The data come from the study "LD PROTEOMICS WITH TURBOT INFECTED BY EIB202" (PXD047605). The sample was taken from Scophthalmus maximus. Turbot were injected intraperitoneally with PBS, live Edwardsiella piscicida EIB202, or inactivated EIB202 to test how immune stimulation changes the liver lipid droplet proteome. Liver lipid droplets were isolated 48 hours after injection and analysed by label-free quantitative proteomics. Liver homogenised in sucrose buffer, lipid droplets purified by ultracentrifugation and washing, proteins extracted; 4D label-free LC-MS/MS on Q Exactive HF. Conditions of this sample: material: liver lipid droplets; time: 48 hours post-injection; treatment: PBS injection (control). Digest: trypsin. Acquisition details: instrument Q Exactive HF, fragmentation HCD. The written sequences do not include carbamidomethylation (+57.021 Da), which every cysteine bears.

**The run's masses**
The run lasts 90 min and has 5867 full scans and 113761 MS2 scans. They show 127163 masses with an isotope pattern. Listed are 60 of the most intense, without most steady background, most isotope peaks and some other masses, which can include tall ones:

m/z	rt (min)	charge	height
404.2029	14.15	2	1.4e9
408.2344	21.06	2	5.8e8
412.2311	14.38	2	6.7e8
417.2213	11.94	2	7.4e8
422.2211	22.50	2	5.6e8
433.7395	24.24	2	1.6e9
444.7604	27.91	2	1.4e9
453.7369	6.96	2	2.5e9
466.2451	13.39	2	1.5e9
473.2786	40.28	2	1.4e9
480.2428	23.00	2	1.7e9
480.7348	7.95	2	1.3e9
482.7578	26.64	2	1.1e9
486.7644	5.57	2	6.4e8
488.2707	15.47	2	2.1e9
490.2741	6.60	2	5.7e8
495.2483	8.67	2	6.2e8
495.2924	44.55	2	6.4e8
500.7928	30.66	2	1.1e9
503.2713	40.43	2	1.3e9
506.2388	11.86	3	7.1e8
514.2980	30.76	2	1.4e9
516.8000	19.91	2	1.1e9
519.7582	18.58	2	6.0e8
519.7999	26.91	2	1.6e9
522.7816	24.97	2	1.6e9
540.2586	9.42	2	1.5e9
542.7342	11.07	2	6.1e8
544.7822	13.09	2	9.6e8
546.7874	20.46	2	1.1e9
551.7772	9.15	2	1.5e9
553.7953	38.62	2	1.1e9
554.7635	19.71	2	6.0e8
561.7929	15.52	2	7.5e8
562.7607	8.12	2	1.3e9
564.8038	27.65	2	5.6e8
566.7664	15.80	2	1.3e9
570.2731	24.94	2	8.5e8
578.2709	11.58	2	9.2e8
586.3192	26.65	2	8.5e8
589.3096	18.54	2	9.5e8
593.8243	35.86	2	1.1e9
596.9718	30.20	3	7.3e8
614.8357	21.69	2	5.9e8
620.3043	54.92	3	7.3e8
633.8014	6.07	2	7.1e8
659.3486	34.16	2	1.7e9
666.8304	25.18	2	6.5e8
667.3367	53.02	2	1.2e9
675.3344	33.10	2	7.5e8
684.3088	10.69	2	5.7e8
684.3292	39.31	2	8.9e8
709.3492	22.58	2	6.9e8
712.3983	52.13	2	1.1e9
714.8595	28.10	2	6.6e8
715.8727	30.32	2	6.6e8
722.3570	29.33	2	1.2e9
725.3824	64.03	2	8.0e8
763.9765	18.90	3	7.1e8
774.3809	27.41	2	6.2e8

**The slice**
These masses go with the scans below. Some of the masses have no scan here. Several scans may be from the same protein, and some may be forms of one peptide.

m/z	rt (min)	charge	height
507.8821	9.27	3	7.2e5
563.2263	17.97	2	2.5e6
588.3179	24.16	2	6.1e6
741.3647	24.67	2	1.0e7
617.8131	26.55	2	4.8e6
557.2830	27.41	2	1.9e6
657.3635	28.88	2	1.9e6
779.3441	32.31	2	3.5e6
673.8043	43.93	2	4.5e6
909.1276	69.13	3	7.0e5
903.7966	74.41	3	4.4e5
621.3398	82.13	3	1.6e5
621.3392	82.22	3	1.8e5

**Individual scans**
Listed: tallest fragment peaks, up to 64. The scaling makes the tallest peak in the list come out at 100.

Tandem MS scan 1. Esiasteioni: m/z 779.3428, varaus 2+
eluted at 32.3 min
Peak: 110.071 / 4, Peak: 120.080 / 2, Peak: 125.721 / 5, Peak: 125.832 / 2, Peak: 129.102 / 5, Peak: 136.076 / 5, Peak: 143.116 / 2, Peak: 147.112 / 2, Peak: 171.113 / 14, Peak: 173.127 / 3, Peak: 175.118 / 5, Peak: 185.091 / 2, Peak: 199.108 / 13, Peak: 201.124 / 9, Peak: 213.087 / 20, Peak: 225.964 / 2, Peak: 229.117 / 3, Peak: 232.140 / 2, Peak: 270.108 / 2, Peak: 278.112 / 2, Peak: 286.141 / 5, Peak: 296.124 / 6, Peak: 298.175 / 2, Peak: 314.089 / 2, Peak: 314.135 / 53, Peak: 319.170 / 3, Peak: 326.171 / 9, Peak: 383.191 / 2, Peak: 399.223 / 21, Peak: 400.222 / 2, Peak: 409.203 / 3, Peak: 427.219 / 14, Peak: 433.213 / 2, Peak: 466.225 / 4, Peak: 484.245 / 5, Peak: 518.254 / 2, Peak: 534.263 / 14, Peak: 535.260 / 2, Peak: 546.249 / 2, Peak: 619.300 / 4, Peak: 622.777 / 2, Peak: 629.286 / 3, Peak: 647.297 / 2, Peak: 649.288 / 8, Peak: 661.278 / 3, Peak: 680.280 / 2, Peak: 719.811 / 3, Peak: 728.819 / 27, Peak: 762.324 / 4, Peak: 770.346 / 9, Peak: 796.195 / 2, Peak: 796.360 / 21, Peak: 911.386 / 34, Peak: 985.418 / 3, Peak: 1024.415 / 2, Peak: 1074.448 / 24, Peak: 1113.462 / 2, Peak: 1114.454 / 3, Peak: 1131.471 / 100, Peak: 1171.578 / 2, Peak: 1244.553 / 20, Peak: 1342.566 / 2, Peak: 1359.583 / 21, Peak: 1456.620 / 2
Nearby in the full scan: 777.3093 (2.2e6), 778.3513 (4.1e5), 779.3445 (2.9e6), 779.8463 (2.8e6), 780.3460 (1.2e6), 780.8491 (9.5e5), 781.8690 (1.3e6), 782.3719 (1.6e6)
Explained peaks:
mz,ion
1131.47,y(10)
314.14,b(3)
911.39,y(8)
728.82,y(13) 2+
1074.45,y(9)
796.36,y(7)
399.22,a(4)
1359.58,y(12)
213.09,int. PD
1244.55,y(11)
171.11,a(2)
534.26,y(5)
427.22,b(4)
199.11,b(2)
770.35,prec-H2O 2+
326.17,int. PDI
201.12,int. DI-CO
649.29,y(6)
296.12,b(3)-H2O
175.12,y(1)
484.25,b(5)
286.14,a(3)
136.08,imm(Y)
762.32,b(7)
466.23,b(5)-H2O
229.12,int. DI
629.29,b(6)-H2O
661.28,int. PDIGYD
409.20,b(4)-H2O
719.81,y(13)-H2O 2+
319.17,y(3)
1114.45,y(10)-NH3
383.19,int. PDIG
647.30,b(6)
622.78,y(11) 2+
185.09,int. PD-CO
120.08,imm(F)
1456.62,y(13)
433.21,y(4)
1113.46,y(10)-H2O
232.14,y(2)
1024.42,b(9)
1342.57,y(12)-NH3
Peptide: TPDIGYDFDTNSGR 0.99

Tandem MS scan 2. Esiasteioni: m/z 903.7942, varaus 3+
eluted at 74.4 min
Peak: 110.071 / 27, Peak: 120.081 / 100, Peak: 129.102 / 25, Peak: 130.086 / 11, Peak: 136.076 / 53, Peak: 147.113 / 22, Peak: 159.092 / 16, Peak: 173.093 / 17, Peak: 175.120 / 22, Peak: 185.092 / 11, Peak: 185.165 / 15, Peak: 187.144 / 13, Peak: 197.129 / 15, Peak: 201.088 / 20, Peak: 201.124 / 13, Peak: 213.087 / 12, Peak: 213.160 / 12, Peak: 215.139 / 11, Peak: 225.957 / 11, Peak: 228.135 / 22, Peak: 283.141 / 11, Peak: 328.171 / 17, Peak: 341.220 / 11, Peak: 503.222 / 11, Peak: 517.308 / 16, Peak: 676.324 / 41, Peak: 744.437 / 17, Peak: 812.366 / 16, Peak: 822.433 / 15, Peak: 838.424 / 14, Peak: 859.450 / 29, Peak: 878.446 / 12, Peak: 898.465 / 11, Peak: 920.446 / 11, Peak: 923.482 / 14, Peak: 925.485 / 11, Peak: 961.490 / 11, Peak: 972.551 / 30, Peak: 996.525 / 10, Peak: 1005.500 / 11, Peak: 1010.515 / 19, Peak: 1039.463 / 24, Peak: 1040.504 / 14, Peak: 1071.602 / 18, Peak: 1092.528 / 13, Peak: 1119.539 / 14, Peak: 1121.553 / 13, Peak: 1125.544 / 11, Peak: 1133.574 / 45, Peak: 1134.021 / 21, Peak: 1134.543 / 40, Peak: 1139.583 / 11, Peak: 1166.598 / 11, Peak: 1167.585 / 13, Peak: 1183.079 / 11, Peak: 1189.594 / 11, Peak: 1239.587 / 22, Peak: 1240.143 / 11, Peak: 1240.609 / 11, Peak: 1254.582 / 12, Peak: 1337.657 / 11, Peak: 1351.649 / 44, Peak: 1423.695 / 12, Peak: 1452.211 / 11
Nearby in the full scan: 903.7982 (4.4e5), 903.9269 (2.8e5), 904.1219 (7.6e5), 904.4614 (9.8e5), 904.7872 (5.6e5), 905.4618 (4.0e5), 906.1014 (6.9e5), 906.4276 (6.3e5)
Explained peaks:
mz,ion
136.08,imm(Y)
972.55,y(8)
859.45,y(7)
175.12,y(1)
228.14,b(2)
1071.60,y(9)
744.44,y(6)
517.31,y(4)
341.22,b(3)
Peptide: LNLYMEGDVTPYNQVLDQVTLQR 0.90
Probable second peptide in the scan: AEADFDKYVAEQDASVVGFFAPDESTSQAEFLK (4+), giving y(1) 147.11, b(2) 201.09, y(7) 822.43, y(8) 923.48, y(9) 1010.52, y(11) 1254.58

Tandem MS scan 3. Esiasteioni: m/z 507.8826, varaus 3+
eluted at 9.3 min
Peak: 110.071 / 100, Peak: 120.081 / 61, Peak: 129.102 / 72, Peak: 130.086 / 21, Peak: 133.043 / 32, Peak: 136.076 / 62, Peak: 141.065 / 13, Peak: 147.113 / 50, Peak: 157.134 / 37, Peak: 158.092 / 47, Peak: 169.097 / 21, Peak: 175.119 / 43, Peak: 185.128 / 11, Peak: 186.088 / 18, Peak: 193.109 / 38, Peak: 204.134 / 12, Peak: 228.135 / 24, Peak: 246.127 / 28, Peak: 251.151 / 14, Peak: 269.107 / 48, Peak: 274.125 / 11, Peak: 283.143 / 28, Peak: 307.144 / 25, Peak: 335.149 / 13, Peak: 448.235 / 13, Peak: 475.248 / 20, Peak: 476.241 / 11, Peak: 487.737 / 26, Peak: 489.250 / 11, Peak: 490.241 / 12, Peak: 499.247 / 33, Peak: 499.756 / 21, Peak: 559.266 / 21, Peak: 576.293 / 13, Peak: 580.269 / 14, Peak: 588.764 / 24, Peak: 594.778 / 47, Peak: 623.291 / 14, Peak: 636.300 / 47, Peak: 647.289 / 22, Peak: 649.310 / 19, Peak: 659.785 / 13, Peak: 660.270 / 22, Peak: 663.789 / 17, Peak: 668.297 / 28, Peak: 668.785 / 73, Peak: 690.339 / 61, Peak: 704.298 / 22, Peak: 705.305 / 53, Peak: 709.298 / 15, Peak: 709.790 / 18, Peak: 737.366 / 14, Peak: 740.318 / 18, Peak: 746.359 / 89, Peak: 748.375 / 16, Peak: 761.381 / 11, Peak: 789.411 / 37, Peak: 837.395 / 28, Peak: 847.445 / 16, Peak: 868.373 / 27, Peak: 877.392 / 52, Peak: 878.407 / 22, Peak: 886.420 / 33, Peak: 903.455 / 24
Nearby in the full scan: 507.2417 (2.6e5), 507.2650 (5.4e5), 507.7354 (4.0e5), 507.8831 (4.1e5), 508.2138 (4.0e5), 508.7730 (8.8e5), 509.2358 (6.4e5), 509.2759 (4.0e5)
Explained peaks:
mz,ion
110.07,imm(H)
668.79,y(10) 2+
690.34,y(5)
120.08,imm(F)
158.09,a(2)
175.12,y(1)
133.04,imm(C(cam))
837.40,y(6)
487.74,y(7) 2+
588.76,y(9) 2+
660.27,y(10)-NH3 2+
704.30,y(11) 2+
559.27,y(4)-NH3
186.09,b(2)
659.79,y(10)-H2O 2+
448.24,y(3)
335.15,y(2)
576.29,y(4)
Peptide: NACSDHFNQLCR 0.99

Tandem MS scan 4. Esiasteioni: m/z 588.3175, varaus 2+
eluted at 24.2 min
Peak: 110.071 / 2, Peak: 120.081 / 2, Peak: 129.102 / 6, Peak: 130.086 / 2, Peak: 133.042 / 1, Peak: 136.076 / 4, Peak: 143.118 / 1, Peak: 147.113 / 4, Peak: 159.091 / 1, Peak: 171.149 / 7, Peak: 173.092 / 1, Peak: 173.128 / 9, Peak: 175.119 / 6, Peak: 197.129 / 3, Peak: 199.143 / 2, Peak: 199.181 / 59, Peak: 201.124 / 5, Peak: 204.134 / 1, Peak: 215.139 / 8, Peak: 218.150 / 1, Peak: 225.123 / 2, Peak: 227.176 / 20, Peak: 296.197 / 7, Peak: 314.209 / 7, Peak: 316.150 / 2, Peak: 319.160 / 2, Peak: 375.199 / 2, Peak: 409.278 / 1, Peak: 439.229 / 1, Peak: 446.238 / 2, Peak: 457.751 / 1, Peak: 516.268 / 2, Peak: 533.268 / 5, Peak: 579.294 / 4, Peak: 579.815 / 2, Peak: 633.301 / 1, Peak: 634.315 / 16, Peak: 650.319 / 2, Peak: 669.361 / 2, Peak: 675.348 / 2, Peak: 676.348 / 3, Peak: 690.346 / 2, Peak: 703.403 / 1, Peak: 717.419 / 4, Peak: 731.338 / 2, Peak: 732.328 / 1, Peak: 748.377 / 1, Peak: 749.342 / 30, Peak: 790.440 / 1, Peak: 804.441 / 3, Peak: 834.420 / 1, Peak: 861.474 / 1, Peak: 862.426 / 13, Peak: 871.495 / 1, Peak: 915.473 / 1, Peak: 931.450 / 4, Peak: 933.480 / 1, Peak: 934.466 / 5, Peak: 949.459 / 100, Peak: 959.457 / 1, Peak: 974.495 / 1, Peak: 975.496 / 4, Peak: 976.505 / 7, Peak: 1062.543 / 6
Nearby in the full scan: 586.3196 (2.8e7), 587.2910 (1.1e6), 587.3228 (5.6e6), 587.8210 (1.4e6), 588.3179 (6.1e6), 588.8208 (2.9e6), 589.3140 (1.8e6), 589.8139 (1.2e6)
Explained peaks:
mz,ion
949.46,y(9)
199.18,a(2)
749.34,y(7)
227.18,b(2)
634.32,y(6)
862.43,y(8)
173.13,int. IS-CO
296.20,b(3)-H2O
314.21,b(3)
1062.54,y(10)
175.12,y(1)
533.27,y(5)
201.12,int. IS
931.45,y(9)-H2O
446.24,y(4)
731.34,y(7)-H2O
316.15,int. SID
375.20,y(3)
409.28,b(4)-H2O
Peptide: IISIDTSAAER 0.99

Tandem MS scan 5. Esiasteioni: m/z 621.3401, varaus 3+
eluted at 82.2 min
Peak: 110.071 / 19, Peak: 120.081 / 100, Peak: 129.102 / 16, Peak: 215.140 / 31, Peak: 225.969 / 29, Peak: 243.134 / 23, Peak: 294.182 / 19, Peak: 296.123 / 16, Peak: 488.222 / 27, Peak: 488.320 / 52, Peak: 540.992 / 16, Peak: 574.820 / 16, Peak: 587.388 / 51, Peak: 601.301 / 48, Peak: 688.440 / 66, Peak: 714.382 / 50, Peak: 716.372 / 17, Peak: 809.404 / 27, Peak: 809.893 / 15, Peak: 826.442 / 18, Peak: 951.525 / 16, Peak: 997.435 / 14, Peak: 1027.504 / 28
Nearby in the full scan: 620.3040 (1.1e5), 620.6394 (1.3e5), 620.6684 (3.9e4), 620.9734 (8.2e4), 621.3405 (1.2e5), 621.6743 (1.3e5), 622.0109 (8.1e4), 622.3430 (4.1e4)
Explained peaks:
mz,ion
120.08,imm(F)
688.44,y(6)
488.32,y(4)
587.39,y(5)
714.38,b(7)
601.30,b(6)
1027.50,b(10)
826.44,y(15) 2+
574.82,y(10) 2+
Peptide: IPAFGDIPTDFTVSLLR 0.90

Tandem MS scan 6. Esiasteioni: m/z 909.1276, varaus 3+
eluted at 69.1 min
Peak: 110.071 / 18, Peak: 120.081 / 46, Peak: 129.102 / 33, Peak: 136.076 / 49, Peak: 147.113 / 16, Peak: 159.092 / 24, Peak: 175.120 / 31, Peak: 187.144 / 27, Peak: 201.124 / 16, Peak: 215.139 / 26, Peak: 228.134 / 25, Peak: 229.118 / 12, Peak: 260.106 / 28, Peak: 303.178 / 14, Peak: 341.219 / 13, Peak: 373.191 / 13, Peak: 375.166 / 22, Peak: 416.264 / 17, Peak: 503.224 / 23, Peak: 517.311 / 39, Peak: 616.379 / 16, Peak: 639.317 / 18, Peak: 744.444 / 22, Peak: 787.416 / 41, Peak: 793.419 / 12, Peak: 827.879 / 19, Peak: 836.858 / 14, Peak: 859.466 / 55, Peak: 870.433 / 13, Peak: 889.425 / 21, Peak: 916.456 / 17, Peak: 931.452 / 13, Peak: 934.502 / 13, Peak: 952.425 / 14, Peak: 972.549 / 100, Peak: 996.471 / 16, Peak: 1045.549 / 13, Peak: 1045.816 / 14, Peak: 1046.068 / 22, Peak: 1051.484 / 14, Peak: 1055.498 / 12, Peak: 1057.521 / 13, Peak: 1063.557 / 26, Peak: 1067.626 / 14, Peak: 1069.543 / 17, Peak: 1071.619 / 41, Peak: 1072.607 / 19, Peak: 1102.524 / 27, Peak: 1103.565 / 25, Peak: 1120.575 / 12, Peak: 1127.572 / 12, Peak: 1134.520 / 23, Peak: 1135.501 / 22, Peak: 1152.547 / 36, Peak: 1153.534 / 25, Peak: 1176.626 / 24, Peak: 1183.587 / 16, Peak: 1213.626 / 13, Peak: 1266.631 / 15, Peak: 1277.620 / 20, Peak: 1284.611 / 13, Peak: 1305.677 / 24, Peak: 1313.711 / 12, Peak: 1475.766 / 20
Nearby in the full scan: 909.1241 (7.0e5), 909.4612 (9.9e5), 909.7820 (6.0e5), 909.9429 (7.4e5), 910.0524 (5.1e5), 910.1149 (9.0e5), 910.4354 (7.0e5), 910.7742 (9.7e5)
Against scan 2, this peptide measures about 16.00 Da heavier. Recurring here: that scan's b(2), b(3), y(1), y(4), y(6), y(7), y(8) and y(9).
Explained peaks:
mz,ion
972.55,y(8)
859.47,y(7)
136.08,imm(Y)
787.42,y(13) 2+
1071.62,y(9)
517.31,y(4)
175.12,y(1)
187.14,int. TL-CO
215.14,int. TL
228.13,b(2)
1134.52,b(10)-H2O
503.22,int. PYNQ
1135.50,b(10)-NH3
744.44,y(6)
375.17,int. PYN
416.26,y(3)
616.38,y(5)
201.12,int. VT
1051.48,b(9)
303.18,y(2)
341.22,b(3)
1313.71,y(11)
229.12,int. LD
Peptide: LNLYM(ox)EGDVTPYNQVLDQVTLQR 0.90

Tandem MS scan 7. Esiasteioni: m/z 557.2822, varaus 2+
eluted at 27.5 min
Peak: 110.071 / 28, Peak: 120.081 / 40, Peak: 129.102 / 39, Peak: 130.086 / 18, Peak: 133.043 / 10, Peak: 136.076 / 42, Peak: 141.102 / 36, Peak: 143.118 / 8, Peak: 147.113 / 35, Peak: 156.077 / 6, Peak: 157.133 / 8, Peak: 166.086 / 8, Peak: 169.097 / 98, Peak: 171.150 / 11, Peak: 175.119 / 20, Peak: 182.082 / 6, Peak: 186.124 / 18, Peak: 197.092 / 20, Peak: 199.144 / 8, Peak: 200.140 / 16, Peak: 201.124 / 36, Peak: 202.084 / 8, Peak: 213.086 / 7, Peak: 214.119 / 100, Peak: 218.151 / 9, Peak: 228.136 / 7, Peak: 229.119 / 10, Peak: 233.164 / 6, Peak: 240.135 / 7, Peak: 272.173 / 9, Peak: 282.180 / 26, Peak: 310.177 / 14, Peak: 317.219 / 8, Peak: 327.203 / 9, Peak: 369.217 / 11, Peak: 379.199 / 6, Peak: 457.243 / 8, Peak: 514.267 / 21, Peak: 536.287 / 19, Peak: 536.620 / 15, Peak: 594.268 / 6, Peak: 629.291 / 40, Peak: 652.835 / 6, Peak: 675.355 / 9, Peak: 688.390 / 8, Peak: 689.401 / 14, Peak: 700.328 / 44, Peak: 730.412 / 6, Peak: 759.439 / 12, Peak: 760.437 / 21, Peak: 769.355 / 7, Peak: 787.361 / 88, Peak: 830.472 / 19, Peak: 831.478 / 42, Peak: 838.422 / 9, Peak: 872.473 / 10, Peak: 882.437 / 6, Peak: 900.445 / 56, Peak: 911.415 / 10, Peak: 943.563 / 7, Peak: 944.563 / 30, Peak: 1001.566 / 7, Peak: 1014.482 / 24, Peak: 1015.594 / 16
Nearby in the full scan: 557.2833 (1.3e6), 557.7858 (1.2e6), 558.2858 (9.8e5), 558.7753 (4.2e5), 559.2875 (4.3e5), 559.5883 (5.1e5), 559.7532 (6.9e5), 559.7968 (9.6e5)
Explained peaks:
mz,ion
214.12,b(2)
787.36,y(7)
900.45,y(8)
700.33,y(6)
136.08,imm(Y)
629.29,y(5)
120.08,imm(F)
129.10,y(1)-H2O
201.12,int. LS
147.11,y(1)
1014.48,y(9)
514.27,y(4)
197.09,b(2)-NH3
186.12,a(2)
130.09,y(1)-NH3
200.14,int. NL-CO
310.18,y(2)
327.20,b(3)
457.24,y(3)
769.36,y(7)-H2O
228.14,int. NL
882.44,y(8)-H2O
Peptide: VNLSAN(deam)GFYK 0.99

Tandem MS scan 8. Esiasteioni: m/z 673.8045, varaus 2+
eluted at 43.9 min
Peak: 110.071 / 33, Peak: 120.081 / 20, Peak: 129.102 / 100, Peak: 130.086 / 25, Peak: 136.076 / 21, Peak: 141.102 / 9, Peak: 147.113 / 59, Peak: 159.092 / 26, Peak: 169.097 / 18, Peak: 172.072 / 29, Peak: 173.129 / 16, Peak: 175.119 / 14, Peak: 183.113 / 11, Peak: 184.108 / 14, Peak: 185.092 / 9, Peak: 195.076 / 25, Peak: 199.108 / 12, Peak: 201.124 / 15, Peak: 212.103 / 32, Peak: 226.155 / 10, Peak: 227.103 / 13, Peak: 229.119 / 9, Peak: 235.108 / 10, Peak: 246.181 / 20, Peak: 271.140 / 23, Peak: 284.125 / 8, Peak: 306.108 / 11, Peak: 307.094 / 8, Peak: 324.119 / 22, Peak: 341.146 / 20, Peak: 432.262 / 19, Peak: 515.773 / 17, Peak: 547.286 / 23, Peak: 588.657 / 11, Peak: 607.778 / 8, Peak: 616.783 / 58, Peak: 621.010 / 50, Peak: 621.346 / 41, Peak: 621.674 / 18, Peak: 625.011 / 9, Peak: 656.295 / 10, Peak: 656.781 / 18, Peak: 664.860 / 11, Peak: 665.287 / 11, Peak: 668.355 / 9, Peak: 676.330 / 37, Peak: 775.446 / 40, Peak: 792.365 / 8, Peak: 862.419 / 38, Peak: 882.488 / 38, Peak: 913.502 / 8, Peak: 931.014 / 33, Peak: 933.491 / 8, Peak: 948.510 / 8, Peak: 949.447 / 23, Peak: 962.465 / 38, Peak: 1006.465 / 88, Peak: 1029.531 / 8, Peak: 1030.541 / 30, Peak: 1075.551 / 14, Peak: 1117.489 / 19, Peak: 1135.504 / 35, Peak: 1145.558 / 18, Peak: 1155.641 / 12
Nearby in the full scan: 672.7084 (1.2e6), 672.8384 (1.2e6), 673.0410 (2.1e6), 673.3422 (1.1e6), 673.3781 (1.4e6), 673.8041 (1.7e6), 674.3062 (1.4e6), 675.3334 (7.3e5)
Explained peaks:
mz,ion
129.10,y(1)-H2O
1006.47,y(8)
147.11,y(1)
616.78,y(10) 2+
676.33,y(5)
1135.50,y(9)
212.10,b(2)
159.09,imm(W)
195.08,b(2)-NH3
130.09,y(1)-NH3
547.29,y(4)
949.45,y(7)
324.12,b(3)-NH3
341.15,b(3)
246.18,y(2)
1117.49,y(9)-H2O
432.26,y(3)
184.11,a(2)
227.10,int. PE
199.11,int. PE-CO
665.29,prec-NH3 2+
284.13,int. PEG
607.78,y(10)-H2O 2+
Peptide: NPEGSWEDWVK 0.99

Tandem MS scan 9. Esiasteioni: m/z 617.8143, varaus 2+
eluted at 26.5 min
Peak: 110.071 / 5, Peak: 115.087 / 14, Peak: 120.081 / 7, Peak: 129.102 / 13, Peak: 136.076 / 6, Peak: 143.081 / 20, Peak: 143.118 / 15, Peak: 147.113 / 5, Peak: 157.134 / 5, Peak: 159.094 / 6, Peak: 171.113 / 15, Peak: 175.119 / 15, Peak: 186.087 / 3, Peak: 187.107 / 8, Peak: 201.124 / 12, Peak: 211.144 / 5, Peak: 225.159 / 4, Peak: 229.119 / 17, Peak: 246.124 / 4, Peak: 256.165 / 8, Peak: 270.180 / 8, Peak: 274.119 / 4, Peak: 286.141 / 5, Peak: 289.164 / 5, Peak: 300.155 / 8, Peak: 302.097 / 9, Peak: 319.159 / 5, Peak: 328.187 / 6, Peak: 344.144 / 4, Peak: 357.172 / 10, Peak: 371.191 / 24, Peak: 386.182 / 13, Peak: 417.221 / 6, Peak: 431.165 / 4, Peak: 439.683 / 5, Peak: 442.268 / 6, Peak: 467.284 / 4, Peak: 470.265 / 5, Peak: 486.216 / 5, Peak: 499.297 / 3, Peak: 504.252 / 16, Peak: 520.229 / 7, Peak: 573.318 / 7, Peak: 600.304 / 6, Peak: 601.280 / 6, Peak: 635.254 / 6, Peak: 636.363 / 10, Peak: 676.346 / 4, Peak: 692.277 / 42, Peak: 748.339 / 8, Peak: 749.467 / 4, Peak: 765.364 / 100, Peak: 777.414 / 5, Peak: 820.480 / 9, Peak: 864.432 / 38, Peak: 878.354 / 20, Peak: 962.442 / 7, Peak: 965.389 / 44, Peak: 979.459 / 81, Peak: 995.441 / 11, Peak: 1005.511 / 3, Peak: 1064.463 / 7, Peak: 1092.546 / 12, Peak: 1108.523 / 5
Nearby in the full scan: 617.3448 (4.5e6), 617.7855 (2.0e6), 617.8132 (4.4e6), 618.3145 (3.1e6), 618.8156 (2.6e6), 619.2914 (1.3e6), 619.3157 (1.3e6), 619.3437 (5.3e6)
Explained peaks:
mz,ion
765.36,y(6)
979.46,y(8)
864.43,y(7)
371.19,b(4)
143.08,b(2)
229.12,int. ID
504.25,y(4)
175.12,y(1)
115.09,a(2)
1092.55,y(9)
201.12,int. ID-CO
256.17,b(3)
748.34,y(6)-NH3
300.16,int. AID
120.08,imm(F)
328.19,int. IDV
417.22,y(3)
442.27,a(5)
289.16,y(2)
470.27,b(5)
Peptide: AAIDVFNSQNR 0.99

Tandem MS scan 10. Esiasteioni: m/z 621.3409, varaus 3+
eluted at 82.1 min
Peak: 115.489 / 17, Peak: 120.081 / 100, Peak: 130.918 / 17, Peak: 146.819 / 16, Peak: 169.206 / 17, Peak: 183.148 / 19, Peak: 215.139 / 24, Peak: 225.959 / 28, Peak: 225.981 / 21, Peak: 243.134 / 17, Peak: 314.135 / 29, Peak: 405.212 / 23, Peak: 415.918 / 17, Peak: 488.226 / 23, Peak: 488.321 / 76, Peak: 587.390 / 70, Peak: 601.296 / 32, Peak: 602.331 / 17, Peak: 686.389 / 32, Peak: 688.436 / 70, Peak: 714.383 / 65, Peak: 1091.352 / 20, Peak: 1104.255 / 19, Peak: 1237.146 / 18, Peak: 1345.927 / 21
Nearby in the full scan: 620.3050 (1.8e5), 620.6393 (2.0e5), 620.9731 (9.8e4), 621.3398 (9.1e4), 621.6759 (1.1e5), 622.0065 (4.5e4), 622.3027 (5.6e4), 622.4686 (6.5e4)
Same precursor as scan 5 and at about the same time. Recurring here: scan 5's b(6), b(7), y(4), y(5) and y(6).
Explained peaks:
mz,ion
120.08,imm(F)
488.32,y(4)
688.44,y(6)
587.39,y(5)
714.38,b(7)
686.39,a(7)
601.30,b(6)
314.14,int. PTD
183.15,a(2)
Peptide: IPAFGDIPTDFTVSLLR 0.90

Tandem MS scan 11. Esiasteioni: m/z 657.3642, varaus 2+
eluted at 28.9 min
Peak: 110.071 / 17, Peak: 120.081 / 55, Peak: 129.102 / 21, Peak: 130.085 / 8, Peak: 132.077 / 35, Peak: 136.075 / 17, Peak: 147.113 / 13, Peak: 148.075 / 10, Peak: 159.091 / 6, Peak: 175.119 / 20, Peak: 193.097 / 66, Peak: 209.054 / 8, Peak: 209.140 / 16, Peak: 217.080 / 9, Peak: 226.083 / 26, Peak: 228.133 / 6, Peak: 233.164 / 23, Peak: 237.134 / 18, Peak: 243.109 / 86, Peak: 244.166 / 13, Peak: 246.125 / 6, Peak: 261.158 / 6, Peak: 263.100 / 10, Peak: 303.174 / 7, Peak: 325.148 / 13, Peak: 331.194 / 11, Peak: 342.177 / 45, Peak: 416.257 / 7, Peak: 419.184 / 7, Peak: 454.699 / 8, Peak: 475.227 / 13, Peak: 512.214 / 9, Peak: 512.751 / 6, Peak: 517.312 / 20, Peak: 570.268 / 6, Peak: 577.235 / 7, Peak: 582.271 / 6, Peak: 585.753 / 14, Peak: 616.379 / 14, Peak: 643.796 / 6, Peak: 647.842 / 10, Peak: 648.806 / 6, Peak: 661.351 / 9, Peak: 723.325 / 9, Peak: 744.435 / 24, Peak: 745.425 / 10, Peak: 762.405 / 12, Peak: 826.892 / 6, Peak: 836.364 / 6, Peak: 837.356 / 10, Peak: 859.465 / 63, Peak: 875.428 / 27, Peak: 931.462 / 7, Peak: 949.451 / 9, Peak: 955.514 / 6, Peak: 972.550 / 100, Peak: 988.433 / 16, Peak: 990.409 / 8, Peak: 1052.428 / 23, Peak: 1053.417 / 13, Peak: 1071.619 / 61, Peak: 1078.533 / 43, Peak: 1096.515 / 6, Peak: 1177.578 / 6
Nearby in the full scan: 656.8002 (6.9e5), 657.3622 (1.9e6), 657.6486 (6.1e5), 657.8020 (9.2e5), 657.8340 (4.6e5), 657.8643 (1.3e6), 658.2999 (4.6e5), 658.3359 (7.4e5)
Relative to scan 2, the neutral mass is about 1395.65 Da lighter. Recurring here: scan 2's y(1), y(4), y(6), y(7), y(8) and y(9).
Explained peaks:
mz,ion
972.55,y(8)
243.11,b(2)
859.47,y(7)
1071.62,y(9)
342.18,b(3)
226.08,b(2)-NH3
744.44,y(6)
517.31,y(4)
175.12,y(1)
616.38,y(5)
325.15,b(3)-NH3
303.17,y(2)
416.26,y(3)
228.13,int. QV
955.51,y(8)-NH3
Peptide: NQVLDQVTLQR 0.99

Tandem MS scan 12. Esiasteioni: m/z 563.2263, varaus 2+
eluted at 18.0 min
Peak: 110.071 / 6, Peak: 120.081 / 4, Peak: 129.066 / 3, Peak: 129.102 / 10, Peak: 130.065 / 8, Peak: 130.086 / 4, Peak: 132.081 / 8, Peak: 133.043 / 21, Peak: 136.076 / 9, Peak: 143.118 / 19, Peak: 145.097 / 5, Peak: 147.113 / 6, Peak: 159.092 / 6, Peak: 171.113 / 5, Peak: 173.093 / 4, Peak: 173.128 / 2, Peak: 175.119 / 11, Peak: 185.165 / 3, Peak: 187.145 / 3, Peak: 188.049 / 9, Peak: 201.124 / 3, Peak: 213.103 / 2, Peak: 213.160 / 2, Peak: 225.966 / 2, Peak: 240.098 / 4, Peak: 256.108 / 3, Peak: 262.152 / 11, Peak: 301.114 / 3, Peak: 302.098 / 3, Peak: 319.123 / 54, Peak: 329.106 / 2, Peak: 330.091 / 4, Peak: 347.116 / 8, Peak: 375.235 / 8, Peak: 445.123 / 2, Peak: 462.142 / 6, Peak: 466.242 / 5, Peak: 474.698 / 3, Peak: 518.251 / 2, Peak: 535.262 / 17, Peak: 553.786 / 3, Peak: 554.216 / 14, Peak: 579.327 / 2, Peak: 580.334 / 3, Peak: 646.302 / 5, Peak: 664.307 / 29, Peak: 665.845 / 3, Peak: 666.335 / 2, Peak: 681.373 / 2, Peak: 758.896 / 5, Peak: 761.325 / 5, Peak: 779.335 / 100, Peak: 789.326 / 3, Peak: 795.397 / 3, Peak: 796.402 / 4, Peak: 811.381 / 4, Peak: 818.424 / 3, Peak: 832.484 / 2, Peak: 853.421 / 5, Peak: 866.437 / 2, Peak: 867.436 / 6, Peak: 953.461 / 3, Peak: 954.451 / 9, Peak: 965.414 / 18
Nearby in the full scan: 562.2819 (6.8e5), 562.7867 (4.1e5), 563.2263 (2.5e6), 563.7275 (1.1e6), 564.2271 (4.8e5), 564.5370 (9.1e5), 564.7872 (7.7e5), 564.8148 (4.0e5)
Explained peaks:
mz,ion
779.34,y(6)
319.12,a(2)
664.31,y(5)
133.04,a(1)
965.41,y(7)
535.26,y(4)
554.22,prec-H2O 2+
262.15,y(2)
175.12,y(1)
347.12,b(2)
375.24,y(3)
462.14,b(3)
159.09,imm(W)
761.33,y(6)-H2O
646.30,y(5)-H2O
474.70,y(7)-NH3 2+
201.12,int. LS
329.11,b(2)-H2O
173.13,int. LS-CO
Peptide: CWDECLSR 0.99
Probable second peptide in the scan: EQADTIGSFR (2+), giving y(4) 466.24, y(5) 579.33, y(7) 795.40, y(8) 866.44

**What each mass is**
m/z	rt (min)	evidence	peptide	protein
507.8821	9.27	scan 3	NACSDHFNQLCR	xanthine dehydrogenase (A0A2U9AUZ6)
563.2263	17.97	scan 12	CWDECLSR	xanthine dehydrogenase (A0A2U9AUZ6)
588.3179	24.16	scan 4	IISIDTSAAER	xanthine dehydrogenase (A0A2U9AUZ6)
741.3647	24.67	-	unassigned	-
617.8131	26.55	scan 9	AAIDVFNSQNR	xanthine dehydrogenase (A0A2U9AUZ6)
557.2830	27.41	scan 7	VNLSAN(deam)GFYK	xanthine dehydrogenase (A0A2U9AUZ6)
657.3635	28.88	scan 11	NQVLDQVTLQR	xanthine dehydrogenase (A0A2U9AUZ6)
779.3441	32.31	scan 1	TPDIGYDFDTNSGR	xanthine dehydrogenase (A0A2U9AUZ6)
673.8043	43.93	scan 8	NPEGSWEDWVK	xanthine dehydrogenase (A0A2U9AUZ6)
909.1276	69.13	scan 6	LNLYM(ox)EGDVTPYNQVLDQVTLQR	xanthine dehydrogenase (A0A2U9AUZ6)
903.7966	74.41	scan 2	LNLYMEGDVTPYNQVLDQVTLQR	xanthine dehydrogenase (A0A2U9AUZ6)
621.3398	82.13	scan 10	IPAFGDIPTDFTVSLLR	xanthine dehydrogenase (A0A2U9AUZ6)
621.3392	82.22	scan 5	IPAFGDIPTDFTVSLLR	xanthine dehydrogenase (A0A2U9AUZ6)

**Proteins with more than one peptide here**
- Scans 1, 2, 3, 4, 5, 6, 7, 8, 9, 10, 11 and 12: 10 peptides of xanthine dehydrogenase (SMAX5B_002149, A0A2U9AUZ6). These scans cover residues 758-768, 1086-1116, 1124-1134, 1250-1260, 1267-1290, 1371-1387 and 1446-1457 of its 1471 residues.